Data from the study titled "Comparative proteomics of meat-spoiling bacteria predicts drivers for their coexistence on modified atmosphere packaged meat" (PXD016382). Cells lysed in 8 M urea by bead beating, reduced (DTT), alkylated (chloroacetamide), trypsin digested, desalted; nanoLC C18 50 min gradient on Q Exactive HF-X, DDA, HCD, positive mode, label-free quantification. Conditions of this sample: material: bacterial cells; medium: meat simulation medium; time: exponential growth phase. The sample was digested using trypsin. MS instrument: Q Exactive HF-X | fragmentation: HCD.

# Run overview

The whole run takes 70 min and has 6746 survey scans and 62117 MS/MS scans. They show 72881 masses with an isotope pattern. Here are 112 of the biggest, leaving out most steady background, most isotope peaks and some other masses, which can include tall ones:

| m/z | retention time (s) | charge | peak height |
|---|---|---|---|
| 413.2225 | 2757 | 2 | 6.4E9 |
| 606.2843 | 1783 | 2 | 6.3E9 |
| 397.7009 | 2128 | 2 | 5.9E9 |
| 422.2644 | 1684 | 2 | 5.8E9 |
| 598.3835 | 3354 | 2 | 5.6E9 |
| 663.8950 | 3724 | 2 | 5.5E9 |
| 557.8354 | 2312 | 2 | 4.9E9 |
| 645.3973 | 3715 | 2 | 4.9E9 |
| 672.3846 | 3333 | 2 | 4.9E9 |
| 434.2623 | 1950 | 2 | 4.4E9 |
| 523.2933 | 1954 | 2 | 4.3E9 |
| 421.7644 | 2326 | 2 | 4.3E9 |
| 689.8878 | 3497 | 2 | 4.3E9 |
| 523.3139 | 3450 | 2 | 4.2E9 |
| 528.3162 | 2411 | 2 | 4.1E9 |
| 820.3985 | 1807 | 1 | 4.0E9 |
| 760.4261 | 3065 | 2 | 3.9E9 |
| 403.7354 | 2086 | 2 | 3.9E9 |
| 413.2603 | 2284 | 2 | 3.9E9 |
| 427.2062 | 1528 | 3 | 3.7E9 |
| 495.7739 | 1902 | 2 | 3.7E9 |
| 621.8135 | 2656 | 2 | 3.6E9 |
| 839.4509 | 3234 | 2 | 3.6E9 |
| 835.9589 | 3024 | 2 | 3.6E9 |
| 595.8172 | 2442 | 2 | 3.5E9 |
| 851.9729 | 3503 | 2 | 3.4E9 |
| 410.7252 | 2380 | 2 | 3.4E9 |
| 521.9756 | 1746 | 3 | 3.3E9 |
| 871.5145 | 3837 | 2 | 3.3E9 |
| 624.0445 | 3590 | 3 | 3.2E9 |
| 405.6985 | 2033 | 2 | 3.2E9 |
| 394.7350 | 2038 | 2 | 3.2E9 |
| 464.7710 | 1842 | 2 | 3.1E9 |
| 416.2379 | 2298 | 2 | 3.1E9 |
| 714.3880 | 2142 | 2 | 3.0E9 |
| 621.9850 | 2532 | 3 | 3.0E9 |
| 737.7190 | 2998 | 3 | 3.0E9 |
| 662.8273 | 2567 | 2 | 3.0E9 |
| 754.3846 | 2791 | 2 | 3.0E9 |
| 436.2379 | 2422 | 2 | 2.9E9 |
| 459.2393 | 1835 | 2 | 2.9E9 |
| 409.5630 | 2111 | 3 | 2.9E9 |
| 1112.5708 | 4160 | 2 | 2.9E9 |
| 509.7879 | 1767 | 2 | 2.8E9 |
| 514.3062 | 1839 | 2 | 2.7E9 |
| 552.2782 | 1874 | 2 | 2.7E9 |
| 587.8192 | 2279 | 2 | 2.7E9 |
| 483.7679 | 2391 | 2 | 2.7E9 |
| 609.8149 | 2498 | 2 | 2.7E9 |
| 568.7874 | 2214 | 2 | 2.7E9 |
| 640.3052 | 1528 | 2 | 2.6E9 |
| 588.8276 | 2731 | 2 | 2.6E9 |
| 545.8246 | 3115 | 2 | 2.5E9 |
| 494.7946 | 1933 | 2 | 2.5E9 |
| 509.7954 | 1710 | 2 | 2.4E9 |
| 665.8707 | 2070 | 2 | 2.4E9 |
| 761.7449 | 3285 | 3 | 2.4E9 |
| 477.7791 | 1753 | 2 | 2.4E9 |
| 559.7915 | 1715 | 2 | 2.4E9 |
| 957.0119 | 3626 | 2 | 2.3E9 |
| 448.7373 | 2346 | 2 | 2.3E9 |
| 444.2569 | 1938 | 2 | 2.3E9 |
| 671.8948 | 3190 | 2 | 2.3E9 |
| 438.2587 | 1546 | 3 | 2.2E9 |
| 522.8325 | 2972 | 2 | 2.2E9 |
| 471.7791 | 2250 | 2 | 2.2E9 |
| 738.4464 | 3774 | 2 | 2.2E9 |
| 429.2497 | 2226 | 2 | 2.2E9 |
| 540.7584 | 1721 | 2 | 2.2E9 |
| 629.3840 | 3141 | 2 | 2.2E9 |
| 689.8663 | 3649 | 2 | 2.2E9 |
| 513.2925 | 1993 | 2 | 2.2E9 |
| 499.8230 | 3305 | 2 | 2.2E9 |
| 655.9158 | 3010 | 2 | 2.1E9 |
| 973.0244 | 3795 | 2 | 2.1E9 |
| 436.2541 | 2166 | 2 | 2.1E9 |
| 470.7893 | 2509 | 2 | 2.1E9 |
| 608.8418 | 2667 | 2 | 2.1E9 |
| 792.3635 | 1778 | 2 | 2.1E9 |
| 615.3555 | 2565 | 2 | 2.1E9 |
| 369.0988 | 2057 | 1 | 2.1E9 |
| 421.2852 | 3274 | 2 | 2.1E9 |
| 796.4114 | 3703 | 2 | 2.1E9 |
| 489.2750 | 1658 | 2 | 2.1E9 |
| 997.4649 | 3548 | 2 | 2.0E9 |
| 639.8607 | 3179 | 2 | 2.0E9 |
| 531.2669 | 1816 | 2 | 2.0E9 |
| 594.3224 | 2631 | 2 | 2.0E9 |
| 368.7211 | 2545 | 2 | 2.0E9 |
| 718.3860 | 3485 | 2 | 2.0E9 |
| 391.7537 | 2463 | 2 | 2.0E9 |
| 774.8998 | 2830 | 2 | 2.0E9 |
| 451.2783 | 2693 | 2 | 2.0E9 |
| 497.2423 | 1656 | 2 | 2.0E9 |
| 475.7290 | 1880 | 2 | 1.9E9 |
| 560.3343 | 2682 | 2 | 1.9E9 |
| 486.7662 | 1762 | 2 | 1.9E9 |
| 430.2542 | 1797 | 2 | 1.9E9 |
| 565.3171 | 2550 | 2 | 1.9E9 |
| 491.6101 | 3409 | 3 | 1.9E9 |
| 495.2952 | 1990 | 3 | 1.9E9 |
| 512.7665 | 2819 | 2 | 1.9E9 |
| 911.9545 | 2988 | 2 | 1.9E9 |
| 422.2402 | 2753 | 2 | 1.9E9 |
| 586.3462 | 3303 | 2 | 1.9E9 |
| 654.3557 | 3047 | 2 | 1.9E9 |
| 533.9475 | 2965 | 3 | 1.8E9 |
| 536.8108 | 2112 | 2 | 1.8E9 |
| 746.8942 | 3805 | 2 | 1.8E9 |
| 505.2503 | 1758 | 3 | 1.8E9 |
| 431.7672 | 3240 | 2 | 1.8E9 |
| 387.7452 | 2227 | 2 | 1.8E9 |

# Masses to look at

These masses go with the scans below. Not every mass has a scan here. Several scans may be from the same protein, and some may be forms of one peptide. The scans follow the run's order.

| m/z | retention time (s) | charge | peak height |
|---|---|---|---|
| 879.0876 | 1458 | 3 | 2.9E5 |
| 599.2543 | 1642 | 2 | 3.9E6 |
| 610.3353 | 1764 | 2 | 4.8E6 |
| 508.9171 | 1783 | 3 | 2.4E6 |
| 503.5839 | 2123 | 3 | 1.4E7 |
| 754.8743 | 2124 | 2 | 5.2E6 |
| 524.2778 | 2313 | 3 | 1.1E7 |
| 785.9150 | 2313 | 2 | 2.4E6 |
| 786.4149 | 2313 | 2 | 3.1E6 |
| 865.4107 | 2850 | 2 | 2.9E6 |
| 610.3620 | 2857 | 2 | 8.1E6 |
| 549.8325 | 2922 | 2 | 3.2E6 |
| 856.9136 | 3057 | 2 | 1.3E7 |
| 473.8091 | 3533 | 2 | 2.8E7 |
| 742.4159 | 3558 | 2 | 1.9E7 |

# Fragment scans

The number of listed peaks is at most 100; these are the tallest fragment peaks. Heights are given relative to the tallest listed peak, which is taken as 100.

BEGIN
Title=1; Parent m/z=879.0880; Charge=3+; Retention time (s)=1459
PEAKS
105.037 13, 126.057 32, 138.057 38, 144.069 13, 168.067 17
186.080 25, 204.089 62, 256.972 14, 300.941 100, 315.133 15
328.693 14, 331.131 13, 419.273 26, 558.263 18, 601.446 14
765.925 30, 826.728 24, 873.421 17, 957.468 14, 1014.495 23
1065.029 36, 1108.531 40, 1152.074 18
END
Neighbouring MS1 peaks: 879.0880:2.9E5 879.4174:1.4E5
Matched peaks: none made
Potential peptides: no peptide assigned

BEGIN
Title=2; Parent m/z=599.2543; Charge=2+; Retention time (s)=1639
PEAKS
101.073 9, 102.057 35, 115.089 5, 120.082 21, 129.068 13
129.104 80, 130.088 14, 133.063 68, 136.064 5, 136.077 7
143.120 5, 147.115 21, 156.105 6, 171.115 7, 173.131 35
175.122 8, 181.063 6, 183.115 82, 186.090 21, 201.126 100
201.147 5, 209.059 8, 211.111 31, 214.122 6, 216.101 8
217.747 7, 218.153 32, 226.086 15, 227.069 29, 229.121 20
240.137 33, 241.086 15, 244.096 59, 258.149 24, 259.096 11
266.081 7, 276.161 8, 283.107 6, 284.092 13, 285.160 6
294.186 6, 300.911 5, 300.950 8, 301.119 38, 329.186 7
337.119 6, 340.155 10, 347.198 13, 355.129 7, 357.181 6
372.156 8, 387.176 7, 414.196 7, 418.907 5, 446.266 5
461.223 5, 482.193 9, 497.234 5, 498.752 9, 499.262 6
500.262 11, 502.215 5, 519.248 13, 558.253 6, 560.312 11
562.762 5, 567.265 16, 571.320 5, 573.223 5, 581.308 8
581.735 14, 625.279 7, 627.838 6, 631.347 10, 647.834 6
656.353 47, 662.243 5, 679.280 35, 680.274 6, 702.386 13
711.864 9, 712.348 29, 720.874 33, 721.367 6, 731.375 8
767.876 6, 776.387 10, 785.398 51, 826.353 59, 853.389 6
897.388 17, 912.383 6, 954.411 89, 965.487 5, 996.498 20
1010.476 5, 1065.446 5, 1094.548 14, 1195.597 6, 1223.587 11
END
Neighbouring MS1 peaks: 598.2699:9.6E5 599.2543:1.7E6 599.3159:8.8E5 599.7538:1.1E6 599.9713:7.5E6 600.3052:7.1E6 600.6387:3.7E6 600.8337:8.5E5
Matched peaks:
147.12	y1 +K
276.16	y2 +E
519.25	y4 +NE
679.28	y5 +C[Carbamidomethyl]
826.35	y6 +F
897.39	y7 +A
954.41	y8 +G
244.10	b2 +DQ
301.12	b3 +G
372.16	b4 +A
129.10	y1-H2O
130.09	y1-NH3
258.15	y2-H2O
1065.45	y9-NH3
226.09	b2-H2O
227.07	b2-NH3
283.11	b3-H2O
284.09	b3-NH3
355.13	b4-NH3
216.10	a2
101.07	imm(Q)
102.06	imm(E)
120.08	imm(F)
Potential peptides:
1. DQGAFC[Carbamidomethyl]NEEK (confidence 0.99)
Source protein: Inositol monophosphatase (CKN69_11220, A0A7Z8CXJ4)

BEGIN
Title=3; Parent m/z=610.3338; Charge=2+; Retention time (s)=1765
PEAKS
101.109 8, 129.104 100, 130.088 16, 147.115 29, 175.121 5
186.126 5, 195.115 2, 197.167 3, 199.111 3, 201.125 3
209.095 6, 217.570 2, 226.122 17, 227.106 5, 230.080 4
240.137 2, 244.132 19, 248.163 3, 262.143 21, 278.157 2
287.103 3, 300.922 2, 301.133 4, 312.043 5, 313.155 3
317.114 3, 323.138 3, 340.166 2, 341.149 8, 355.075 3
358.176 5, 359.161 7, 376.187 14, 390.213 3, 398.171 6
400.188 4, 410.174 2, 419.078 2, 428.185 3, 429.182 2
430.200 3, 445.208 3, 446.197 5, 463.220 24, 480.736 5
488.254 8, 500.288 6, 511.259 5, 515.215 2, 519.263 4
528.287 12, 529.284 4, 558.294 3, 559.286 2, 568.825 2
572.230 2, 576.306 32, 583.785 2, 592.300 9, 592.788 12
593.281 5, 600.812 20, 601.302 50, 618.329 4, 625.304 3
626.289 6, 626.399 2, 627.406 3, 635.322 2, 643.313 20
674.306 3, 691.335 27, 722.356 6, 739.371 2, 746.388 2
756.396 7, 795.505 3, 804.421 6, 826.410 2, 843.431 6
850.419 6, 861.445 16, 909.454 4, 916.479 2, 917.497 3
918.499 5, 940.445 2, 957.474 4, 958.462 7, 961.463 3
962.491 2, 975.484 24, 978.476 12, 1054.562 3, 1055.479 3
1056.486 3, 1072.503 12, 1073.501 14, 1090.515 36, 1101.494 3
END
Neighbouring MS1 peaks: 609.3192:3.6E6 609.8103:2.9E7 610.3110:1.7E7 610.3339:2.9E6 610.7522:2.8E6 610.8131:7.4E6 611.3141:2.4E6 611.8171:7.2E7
Matched peaks:
175.12	y1 +R
488.25	y4 +PSE
635.32	y5 +F
722.36	y6 +S
850.42	y7 +Q
978.48	y8 +Q
480.74	y8-H2O 2+
101.11	a1
Potential peptides:
1. KIQQSFPSER (confidence 0.90)
Source protein: Inositol monophosphatase (CKN69_11220, A0A7Z8CXJ4)

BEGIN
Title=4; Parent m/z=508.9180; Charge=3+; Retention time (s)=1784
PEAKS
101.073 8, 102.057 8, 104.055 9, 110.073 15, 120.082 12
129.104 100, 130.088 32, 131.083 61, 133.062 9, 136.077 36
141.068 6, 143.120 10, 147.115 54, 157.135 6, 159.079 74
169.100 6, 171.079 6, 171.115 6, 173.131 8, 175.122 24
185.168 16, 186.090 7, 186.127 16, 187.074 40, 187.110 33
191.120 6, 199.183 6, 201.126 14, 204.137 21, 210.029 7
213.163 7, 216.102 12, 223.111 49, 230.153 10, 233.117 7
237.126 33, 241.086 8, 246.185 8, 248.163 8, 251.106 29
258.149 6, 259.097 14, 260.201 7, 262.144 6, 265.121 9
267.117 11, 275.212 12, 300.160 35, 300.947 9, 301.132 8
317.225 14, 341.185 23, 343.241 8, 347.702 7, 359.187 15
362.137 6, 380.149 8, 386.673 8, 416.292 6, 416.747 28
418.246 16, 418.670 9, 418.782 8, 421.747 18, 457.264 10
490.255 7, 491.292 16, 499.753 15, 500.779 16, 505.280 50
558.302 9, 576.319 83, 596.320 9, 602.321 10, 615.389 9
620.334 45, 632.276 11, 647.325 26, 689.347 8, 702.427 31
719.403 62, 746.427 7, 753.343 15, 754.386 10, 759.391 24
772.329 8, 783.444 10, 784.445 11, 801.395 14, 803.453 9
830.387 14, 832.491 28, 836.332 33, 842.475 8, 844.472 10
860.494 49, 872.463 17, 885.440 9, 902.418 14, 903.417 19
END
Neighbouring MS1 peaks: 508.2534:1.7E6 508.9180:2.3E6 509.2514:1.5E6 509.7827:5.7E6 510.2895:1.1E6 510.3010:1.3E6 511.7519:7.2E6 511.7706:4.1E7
Matched peaks:
175.12	y1 +R
418.25	y4 +SGV
505.28	y5 +S
576.32	y6 +A
746.43	y8 +GL
301.13	b2 +YH
632.28	b5 +TTE
836.33	b7 +M[Oxidation]G
418.67	b7 2+
558.30	y6-H2O
102.06	imm(E)
104.06	imm(M)
110.07	imm(H)
136.08	imm(Y)
Potential peptides:
1. YHTTEM[Oxidation]GLASSGVR (confidence 0.99)
Source protein: Inositol monophosphatase (CKN69_11220, A0A7Z8CXJ4)
Probable second peptide in the scan: SAGTSAQVLGK (2+, m/z 509.79): y1 147.12, b2 159.08, y2 204.14, b3 216.10, y4 416.29, y6 615.39, y7 702.43, y9 860.49, b10 872.46

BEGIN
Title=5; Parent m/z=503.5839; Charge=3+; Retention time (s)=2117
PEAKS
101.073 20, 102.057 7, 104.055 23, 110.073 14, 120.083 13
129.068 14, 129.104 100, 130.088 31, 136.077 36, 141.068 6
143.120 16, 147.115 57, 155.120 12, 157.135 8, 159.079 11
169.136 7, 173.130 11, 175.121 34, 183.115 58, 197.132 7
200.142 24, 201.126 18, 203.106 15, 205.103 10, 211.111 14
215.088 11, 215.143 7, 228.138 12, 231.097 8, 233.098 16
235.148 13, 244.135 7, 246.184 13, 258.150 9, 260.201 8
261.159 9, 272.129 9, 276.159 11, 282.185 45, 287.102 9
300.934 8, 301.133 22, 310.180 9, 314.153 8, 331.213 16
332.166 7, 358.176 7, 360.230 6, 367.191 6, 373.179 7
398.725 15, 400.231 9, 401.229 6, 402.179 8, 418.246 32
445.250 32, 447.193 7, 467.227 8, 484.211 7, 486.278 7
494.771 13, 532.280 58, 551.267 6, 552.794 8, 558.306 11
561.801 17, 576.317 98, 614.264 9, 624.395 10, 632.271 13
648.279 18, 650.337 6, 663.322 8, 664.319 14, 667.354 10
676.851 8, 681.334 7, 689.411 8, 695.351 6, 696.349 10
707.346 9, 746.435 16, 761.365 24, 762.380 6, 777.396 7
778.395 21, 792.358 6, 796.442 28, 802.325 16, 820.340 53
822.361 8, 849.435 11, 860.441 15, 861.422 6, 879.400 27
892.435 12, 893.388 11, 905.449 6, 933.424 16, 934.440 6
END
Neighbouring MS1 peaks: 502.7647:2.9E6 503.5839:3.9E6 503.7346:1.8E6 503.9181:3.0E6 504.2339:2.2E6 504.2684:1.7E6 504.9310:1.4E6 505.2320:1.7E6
Against scan 4, this peptide measures about 16.00 Da lighter. The peaks in common include that scan's b2, b5, y1, y4 and y6. Shifted by that mass: that scan's b7 to 820.34.
Matched peaks:
175.12	y1 +R
331.21	y3 +GV
418.25	y4 +S
576.32	y6 +AS
301.13	b2 +YH
402.18	b3 +T
632.27	b5 +TE
820.34	b7 +MG
933.42	b8 +L
400.23	y4-H2O
244.14	y5-H2O 2+
558.31	y6-H2O
860.44	y9-NH3
614.26	b5-H2O
802.33	b7-H2O
102.06	imm(E)
104.06	imm(M)
110.07	imm(H)
136.08	imm(Y)
Potential peptides:
1. YHTTEMGLASSGVR (confidence 0.99)
Source protein: Inositol monophosphatase (CKN69_11220, A0A7Z8CXJ4)

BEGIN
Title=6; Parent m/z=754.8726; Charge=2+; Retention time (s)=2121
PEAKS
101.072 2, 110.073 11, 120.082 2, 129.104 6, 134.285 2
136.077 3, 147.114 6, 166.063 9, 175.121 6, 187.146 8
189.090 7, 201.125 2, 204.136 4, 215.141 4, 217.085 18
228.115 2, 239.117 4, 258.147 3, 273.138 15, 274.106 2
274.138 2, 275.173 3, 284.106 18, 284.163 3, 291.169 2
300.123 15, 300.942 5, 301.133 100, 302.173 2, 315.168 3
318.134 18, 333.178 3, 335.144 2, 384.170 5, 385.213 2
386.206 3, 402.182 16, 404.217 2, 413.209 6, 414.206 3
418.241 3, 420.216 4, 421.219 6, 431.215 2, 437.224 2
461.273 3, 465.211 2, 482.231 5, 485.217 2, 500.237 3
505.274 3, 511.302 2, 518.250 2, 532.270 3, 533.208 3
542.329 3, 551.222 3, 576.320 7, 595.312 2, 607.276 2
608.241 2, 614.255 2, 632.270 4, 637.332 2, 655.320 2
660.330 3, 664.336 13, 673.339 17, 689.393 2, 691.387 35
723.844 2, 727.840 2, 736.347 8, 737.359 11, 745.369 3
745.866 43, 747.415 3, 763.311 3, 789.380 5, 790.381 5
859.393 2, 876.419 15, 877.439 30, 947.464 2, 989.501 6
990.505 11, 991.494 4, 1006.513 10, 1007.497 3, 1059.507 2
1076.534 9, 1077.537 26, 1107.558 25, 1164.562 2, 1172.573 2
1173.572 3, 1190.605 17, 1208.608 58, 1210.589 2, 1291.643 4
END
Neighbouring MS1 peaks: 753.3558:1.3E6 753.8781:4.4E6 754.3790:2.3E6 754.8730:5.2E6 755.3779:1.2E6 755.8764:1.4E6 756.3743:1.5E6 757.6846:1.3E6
The same neutral mass as scan 5, in a different charge state and at about the same time. Shared peaks include scan 5's b2, b3, b5, y1, y4 and y6.
Matched peaks:
175.12	y1 +R
418.24	y4 +SGV
505.27	y5 +S
576.32	y6 +A
689.39	y7 +L
877.44	y9 +MG
1006.51	y10 +E
1107.56	y11 +T
1208.61	y12 +T
673.34	y13 2+ +H
301.13	b2 +YH
402.18	b3 +T
632.27	b5 +TE
763.31	b6 +M
989.50	y10-NH3
1190.61	y12-H2O
664.34	y13-H2O 2+
384.17	b3-H2O
485.22	b4-H2O
614.26	b5-H2O
273.14	a2
745.87	precursor-H2O 2+
239.12	internal-HT
110.07	imm(H)
136.08	imm(Y)
Potential peptides:
1. YHTTEMGLASSGVR (confidence 0.99)
Source protein: Inositol monophosphatase (CKN69_11220, A0A7Z8CXJ4)
Probable second peptide in the scan: SETLSLSEQQEQK (2+, m/z 753.88): y1 147.11, b2 217.09, y2 275.17, b3 318.13, y3 404.22, b4 431.22, b5 518.25, y6 789.38, y7 876.42, y9 1076.53

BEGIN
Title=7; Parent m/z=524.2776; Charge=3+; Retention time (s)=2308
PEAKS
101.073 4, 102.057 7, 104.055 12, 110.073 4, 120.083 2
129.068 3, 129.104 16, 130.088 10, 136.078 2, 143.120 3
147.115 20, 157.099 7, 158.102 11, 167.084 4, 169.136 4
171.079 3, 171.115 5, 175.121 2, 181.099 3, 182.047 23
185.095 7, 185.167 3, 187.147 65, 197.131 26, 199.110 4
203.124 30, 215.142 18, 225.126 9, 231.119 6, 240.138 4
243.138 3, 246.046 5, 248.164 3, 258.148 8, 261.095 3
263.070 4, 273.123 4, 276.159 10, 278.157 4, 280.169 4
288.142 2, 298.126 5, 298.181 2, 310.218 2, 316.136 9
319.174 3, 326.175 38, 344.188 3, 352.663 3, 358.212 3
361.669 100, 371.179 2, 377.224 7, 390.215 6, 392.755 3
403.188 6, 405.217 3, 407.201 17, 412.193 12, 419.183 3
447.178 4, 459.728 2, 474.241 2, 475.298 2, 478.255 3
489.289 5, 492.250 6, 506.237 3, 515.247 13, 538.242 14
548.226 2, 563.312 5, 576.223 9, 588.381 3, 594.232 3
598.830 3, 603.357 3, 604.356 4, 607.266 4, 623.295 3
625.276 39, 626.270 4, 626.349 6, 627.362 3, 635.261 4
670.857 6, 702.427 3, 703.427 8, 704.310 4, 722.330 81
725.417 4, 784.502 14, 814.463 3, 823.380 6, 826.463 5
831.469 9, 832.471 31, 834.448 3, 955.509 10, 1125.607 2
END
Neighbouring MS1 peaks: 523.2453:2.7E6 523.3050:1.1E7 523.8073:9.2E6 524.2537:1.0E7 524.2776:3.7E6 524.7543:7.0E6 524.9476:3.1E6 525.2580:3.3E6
Matched peaks:
175.12	y1 +R
319.17	y3 +SG
390.22	y4 +A
489.29	y5 +V
626.35	y6 +H
725.42	y7 +V
826.46	y8 +T
955.51	y9 +E
478.26	y9 2+
1125.61	y11 +GI
563.31	y11 2+
598.83	y12 2+ +A
670.86	y14 2+ +GS
231.12	b2 +MV
288.14	b3 +G
203.12	a2
102.06	imm(E)
104.06	imm(M)
110.07	imm(H)
Potential peptides:
1. MVGSAGIETVHVASGR (confidence 0.90)
Source protein: Inositol monophosphatase (CKN69_11220, A0A7Z8CXJ4)
Probable second peptide in the scan: TIEVNAGLTK (2+, m/z 523.31): y1 147.12, b2 215.14, y2 248.16, b3 344.19, y6 603.36, y7 702.43, y8 831.47

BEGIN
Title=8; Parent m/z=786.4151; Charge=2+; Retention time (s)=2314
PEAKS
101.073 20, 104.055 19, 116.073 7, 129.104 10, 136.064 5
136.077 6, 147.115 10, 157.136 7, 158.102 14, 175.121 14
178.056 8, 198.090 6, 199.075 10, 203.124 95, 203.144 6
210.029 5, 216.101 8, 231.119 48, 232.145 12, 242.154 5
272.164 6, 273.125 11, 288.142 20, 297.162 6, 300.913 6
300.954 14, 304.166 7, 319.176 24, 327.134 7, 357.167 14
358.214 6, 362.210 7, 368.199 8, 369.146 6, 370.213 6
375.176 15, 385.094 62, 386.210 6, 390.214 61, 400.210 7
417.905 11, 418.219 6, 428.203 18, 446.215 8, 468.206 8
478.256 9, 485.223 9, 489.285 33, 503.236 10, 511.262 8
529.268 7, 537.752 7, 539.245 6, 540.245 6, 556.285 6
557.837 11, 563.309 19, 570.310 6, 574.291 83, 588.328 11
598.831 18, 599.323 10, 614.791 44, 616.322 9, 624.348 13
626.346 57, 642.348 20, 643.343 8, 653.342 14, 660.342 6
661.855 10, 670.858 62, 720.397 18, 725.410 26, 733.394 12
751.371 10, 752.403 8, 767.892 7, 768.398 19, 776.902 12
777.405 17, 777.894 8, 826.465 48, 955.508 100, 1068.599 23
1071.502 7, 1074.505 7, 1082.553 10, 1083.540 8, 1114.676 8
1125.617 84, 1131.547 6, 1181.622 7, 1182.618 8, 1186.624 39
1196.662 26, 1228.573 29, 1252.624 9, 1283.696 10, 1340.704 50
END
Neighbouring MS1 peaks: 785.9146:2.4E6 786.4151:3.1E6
Matched peaks:
175.12	y1 +R
232.15	y2 +G
319.18	y3 +S
390.21	y4 +A
489.29	y5 +V
626.35	y6 +H
725.41	y7 +V
826.47	y8 +T
955.51	y9 +E
478.26	y9 2+
1068.60	y10 +I
1125.62	y11 +G
563.31	y11 2+
1196.66	y12 +A
598.83	y12 2+
1283.70	y13 +S
642.35	y13 2+
1340.70	y14 +G
670.86	y14 2+
720.40	y15 2+ +V
231.12	b2 +MV
288.14	b3 +G
375.18	b4 +S
446.22	b5 +A
503.24	b6 +G
616.32	b7 +I
1082.55	b11
1181.62	b12 +V
661.86	y14-H2O 2+
357.17	b4-H2O
428.20	b5-H2O
485.22	b6-H2O
203.12	a2
418.22	a5
588.33	a7
776.90	precursor-H2O 2+
777.41	precursor-NH3 2+
198.09	internal-GSA-H2O
216.10	internal-GSA
242.15	internal-AGI
273.13	internal-GSAG
104.06	imm(M)
1182.62	b12 isotope
Potential peptides:
1. MVGSAGIETVHVASGR with an M+1 precursor (confidence 0.99)
Source protein: Inositol monophosphatase (CKN69_11220, A0A7Z8CXJ4)

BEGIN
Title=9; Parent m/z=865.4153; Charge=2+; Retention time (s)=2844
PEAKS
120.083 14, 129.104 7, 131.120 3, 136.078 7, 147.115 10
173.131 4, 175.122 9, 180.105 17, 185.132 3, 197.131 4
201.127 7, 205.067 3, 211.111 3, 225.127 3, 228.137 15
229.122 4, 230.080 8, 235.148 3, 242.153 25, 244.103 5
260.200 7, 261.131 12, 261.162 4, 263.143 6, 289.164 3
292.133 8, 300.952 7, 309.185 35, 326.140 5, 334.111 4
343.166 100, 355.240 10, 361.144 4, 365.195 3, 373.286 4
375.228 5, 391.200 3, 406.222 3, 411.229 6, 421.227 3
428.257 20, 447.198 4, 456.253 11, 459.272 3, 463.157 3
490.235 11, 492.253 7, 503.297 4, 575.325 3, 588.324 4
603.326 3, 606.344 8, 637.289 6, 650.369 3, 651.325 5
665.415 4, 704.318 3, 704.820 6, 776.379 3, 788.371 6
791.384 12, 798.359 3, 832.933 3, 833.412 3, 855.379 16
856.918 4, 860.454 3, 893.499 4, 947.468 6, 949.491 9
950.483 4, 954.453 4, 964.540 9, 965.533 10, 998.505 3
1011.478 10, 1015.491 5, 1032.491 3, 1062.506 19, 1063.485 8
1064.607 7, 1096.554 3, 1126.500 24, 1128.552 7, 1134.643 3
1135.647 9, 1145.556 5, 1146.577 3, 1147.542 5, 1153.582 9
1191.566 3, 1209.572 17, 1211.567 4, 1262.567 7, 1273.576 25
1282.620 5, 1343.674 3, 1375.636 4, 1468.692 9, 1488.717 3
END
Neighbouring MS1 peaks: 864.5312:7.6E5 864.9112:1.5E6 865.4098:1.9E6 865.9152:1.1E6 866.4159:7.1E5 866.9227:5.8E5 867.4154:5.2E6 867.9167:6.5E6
Matched peaks:
147.12	y1 +K
260.20	y2 +L
375.23	y3 +D
503.30	y4 +Q
650.37	y5 +F
949.49	y8 +GNQ
1096.55	y9 +F
1153.58	y10 +G
1282.62	y11 +E
1468.69	y13 +GE
261.13	b2 +IM[Oxidation]
447.20	b4 +GE
129.10	y1-H2O
197.13	b2-CH4SO
120.08	imm(F)
Potential peptides:
1. IM[Oxidation]GEEGFGNQFQDLK with an M+1 precursor (confidence 0.90)
Source protein: Inositol monophosphatase (CKN69_11220, A0A7Z8CXJ4)

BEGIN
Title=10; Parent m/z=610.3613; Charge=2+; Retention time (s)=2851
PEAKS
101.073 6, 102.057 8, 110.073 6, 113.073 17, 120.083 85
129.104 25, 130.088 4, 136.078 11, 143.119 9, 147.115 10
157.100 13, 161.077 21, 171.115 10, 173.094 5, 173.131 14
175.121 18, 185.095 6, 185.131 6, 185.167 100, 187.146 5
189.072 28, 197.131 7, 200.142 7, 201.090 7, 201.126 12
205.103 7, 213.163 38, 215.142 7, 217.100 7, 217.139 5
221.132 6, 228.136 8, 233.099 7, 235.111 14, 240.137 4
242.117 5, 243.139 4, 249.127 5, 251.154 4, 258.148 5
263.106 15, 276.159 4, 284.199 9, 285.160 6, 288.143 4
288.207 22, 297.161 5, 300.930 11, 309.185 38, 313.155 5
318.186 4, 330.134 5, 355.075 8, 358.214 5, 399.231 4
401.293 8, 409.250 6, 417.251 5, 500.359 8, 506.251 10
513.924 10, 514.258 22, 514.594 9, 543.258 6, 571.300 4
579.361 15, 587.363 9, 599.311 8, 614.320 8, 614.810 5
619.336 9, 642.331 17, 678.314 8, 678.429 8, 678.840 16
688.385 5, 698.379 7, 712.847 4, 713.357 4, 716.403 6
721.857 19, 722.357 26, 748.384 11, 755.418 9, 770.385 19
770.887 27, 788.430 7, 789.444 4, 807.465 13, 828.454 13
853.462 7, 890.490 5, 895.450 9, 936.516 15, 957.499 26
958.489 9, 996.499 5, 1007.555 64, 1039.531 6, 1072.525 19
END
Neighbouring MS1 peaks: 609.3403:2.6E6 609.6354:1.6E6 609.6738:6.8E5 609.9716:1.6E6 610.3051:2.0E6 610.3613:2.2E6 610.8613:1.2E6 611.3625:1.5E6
Matched peaks:
147.12	y1 +K
409.25	y3 +VY
579.36	y5 +GL
678.43	y6 +V
807.47	y7 +E
936.52	y8 +E
1007.56	y9 +A
213.16	b2 +VI
284.20	b3 +A
698.38	b7
129.10	y1-H2O
130.09	y1-NH3
185.17	a2
330.13	internal-AEE
399.23	internal-EVGL
102.06	imm(E)
136.08	imm(Y)
Potential peptides:
1. VIAEEVGLVYK (confidence 0.99)
Source protein: Inositol monophosphatase (CKN69_11220, A0A7Z8CXJ4)

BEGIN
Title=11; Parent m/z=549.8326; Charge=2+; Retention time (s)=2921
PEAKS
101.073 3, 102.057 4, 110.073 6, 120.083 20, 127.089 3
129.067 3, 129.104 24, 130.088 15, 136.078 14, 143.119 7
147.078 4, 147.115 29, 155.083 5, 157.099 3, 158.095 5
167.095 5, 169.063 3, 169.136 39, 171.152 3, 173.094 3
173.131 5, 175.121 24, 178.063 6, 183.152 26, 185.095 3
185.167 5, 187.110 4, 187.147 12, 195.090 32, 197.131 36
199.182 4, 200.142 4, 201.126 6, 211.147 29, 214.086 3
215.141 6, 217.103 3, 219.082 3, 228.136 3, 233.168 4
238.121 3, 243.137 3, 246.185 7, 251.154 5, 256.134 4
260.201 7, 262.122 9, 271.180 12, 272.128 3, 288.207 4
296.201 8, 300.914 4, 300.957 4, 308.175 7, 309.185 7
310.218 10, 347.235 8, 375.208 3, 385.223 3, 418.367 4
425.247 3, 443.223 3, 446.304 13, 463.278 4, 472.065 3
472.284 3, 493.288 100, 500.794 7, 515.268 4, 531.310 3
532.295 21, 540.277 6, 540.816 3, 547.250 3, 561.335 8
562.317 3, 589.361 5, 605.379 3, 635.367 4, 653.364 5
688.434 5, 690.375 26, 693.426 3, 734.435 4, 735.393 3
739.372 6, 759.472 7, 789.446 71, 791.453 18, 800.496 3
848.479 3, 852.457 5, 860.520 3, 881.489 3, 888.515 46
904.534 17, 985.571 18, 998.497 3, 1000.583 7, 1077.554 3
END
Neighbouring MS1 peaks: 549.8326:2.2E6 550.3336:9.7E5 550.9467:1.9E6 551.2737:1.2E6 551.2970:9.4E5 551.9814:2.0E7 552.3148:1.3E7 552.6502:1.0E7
Matched peaks:
147.12	y1 +K
260.20	y2 +L
347.24	y3 +S
446.30	y4 +V
561.34	y5 +D
690.38	y6 +E
789.45	y7 +V
888.52	y8 +V
985.57	y9 +P
493.29	y9 2+
211.15	b2 +LP
310.22	b3 +V
653.36	b6 +VED
129.10	y1-H2O
130.09	y1-NH3
183.15	a2
169.14	internal-PV-CO
173.13	internal-SL-CO
187.11	internal-VS
197.13	internal-PV
201.13	internal-SL
296.20	internal-PVV
425.25	internal-PVVE
443.22	internal-VVED
540.28	internal-PVVED
102.06	imm(E)
Potential peptides:
1. LPVVEDVSLK (confidence 0.99)
Source protein: Inositol monophosphatase (CKN69_11220, A0A7Z8CXJ4)

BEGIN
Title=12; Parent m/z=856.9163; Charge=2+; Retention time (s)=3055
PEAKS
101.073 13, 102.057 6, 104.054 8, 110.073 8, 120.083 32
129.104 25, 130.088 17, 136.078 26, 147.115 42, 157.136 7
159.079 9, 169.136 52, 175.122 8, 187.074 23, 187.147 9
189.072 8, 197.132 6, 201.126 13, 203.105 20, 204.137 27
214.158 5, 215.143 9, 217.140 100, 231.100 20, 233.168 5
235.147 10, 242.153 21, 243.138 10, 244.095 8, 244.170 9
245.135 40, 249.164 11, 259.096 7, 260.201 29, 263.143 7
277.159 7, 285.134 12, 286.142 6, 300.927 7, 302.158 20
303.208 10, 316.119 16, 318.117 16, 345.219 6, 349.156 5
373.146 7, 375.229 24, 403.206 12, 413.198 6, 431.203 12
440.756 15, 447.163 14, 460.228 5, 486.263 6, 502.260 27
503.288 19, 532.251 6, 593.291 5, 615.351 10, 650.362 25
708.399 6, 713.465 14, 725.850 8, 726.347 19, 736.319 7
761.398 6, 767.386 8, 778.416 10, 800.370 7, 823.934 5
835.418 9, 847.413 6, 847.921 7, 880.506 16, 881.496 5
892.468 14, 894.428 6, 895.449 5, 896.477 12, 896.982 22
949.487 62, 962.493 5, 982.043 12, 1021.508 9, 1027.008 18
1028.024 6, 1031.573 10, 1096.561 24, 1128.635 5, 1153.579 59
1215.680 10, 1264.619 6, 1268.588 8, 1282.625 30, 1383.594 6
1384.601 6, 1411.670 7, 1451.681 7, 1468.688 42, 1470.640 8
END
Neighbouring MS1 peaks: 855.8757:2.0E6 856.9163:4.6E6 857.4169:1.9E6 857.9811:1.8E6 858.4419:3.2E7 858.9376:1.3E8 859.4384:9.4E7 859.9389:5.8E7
Matched peaks:
147.12	y1 +K
260.20	y2 +L
375.23	y3 +D
503.29	y4 +Q
650.36	y5 +F
778.42	y6 +Q
892.47	y7 +N
949.49	y8 +G
1096.56	y9 +F
1153.58	y10 +G
1282.63	y11 +E
1411.67	y12 +E
1468.69	y13 +G
800.37	y14 2+ +M
245.14	b2 +IM
302.16	b3 +G
431.20	b4 +E
129.10	y1-H2O
130.09	y1-NH3
486.26	y4-NH3
761.40	y6-NH3
1264.62	y11-H2O
725.85	y13-H2O 2+
217.14	a2
403.21	a4
159.08	internal-GE-CO
187.07	internal-GE
189.07	internal-MG
231.10	internal-EE-CO
244.10	internal-QD
259.10	internal-EE
316.12	internal-GEE
318.12	internal-MGE
447.16	internal-MGEE
101.07	imm(Q)
102.06	imm(E)
104.05	imm(M)
120.08	imm(F)
Potential peptides:
1. IMGEEGFGNQFQDLK (confidence 0.99)
Source protein: Inositol monophosphatase (CKN69_11220, A0A7Z8CXJ4)

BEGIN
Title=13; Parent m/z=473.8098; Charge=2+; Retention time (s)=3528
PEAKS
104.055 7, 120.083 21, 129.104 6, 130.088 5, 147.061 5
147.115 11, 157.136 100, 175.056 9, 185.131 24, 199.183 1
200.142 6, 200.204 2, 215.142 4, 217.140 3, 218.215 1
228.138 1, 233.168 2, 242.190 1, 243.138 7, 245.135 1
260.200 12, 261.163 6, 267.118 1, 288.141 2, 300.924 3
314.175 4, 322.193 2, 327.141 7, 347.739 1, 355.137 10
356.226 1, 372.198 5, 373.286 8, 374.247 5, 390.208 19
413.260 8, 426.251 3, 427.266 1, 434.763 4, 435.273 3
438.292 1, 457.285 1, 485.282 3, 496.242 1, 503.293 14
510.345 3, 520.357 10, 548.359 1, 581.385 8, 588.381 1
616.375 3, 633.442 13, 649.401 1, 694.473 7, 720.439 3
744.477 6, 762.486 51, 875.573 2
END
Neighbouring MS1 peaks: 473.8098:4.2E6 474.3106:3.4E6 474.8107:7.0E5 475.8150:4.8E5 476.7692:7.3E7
Matched peaks:
147.12	y1 +K
260.20	y2 +I
373.29	y3 +L
520.36	y4 +F
633.44	y5 +L
762.49	y6 +E
875.57	y7 +I
438.29	y7 2+
185.13	b2 +AI
314.18	b3 +E
129.10	y1-H2O
130.09	y1-NH3
242.19	y2-H2O
744.48	y6-H2O
157.14	a2
215.14	internal-IE-CO
233.17	internal-LF-CO
243.14	internal-IE
261.16	internal-LF
356.23	internal-IEL
372.20	internal-ELF-H2O
374.25	internal-LFL
390.21	internal-ELF
503.29	internal-IELF
120.08	imm(F)
Potential peptides:
1. AIELFLIK (confidence 0.99)
Source protein: Inositol monophosphatase (CKN69_11220, A0A7Z8CXJ4)

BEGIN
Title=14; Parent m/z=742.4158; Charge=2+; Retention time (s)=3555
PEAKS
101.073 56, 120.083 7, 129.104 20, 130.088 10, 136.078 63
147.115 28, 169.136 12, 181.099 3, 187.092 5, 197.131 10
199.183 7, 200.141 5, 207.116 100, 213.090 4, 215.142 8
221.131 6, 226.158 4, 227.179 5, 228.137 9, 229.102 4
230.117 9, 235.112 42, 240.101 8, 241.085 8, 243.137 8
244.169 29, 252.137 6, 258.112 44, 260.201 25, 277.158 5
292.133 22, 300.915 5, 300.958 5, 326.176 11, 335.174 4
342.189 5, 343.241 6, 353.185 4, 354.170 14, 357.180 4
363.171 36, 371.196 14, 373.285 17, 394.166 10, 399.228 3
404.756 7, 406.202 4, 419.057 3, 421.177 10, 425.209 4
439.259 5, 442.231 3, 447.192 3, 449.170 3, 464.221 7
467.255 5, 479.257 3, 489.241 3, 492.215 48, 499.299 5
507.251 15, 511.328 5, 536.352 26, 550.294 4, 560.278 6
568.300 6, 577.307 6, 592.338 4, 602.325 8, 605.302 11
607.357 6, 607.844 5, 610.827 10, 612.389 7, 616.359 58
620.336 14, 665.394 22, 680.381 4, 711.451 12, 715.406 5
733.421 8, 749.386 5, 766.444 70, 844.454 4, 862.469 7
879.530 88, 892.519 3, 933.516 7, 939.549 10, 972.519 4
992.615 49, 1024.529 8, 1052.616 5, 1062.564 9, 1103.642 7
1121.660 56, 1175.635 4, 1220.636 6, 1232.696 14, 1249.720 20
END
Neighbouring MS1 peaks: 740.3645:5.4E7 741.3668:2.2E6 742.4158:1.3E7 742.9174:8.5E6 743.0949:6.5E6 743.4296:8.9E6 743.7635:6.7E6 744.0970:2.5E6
Matched peaks:
147.12	y1 +K
260.20	y2 +L
373.29	y3 +L
536.35	y4 +Y
665.39	y5 +E
766.44	y6 +T
879.53	y7 +L
992.62	y8 +I
1121.66	y9 +E
1249.72	y10 +Q
235.11	b2 +AY
363.17	b3 +Q
492.22	b4 +E
605.30	b5 +I
129.10	y1-H2O
130.09	y1-NH3
1103.64	y9-H2O
1232.70	y10-NH3
616.36	y10-H2O 2+
207.12	a2
335.17	a3
464.22	a4
577.31	a5
197.13	internal-LT-H2O
199.18	internal-IL-CO
215.14	internal-LT
227.18	internal-IL
230.12	internal-QE-CO
240.10	internal-QE-H2O
243.14	internal-EI
258.11	internal-QE
277.16	internal-YL
292.13	internal-YQ
353.19	internal-QEI-H2O
371.20	internal-QEI
394.17	internal-TEY
406.20	internal-EYL
421.18	internal-YQE
507.25	internal-LTEY
101.07	imm(Q)
136.08	imm(Y)
Potential peptides:
1. AYQEILTEYLLK (confidence 0.99)
Source protein: Inositol monophosphatase (CKN69_11220, A0A7Z8CXJ4)
Probable second peptide in the scan: SLKPVSVPMLIEANELYVPK (3+, m/z 743.10): y2 244.17, y3 343.24, b7 711.45, y8 933.52, b9 939.55, y9 1062.56

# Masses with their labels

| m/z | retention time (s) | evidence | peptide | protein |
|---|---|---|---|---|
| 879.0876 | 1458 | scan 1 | unknown | - |
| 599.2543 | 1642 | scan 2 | DQGAFC[Carbamidomethyl]NEEK | Inositol monophosphatase (A0A7Z8CXJ4) |
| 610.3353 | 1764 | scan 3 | KIQQSFPSER | Inositol monophosphatase (A0A7Z8CXJ4) |
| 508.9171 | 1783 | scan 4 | YHTTEM[Oxidation]GLASSGVR | Inositol monophosphatase (A0A7Z8CXJ4) |
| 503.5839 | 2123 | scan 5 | YHTTEMGLASSGVR | Inositol monophosphatase (A0A7Z8CXJ4) |
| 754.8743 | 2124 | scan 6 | YHTTEMGLASSGVR | Inositol monophosphatase (A0A7Z8CXJ4) |
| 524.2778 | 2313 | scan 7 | MVGSAGIETVHVASGR | Inositol monophosphatase (A0A7Z8CXJ4) |
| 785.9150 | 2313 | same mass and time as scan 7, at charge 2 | MVGSAGIETVHVASGR | Inositol monophosphatase (A0A7Z8CXJ4) |
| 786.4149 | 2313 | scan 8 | MVGSAGIETVHVASGR with an M+1 precursor | Inositol monophosphatase (A0A7Z8CXJ4) |
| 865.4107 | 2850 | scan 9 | IM[Oxidation]GEEGFGNQFQDLK with an M+1 precursor | Inositol monophosphatase (A0A7Z8CXJ4) |
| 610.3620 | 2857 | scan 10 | VIAEEVGLVYK | Inositol monophosphatase (A0A7Z8CXJ4) |
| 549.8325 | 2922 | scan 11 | LPVVEDVSLK | Inositol monophosphatase (A0A7Z8CXJ4) |
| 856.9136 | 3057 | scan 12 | IMGEEGFGNQFQDLK | Inositol monophosphatase (A0A7Z8CXJ4) |
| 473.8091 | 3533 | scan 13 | AIELFLIK | Inositol monophosphatase (A0A7Z8CXJ4) |
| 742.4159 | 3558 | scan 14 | AYQEILTEYLLK | Inositol monophosphatase (A0A7Z8CXJ4) |

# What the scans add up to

- Scans 2, 3, 4, 5, 6, 7, 8, 9, 10, 11, 12, 13 and 14: 9 peptides of Inositol monophosphatase (CKN69_11220, A0A7Z8CXJ4). These scans cover residues 47-79, 132-151, 167-196, 215-225 and 247-258 of its 259 residues.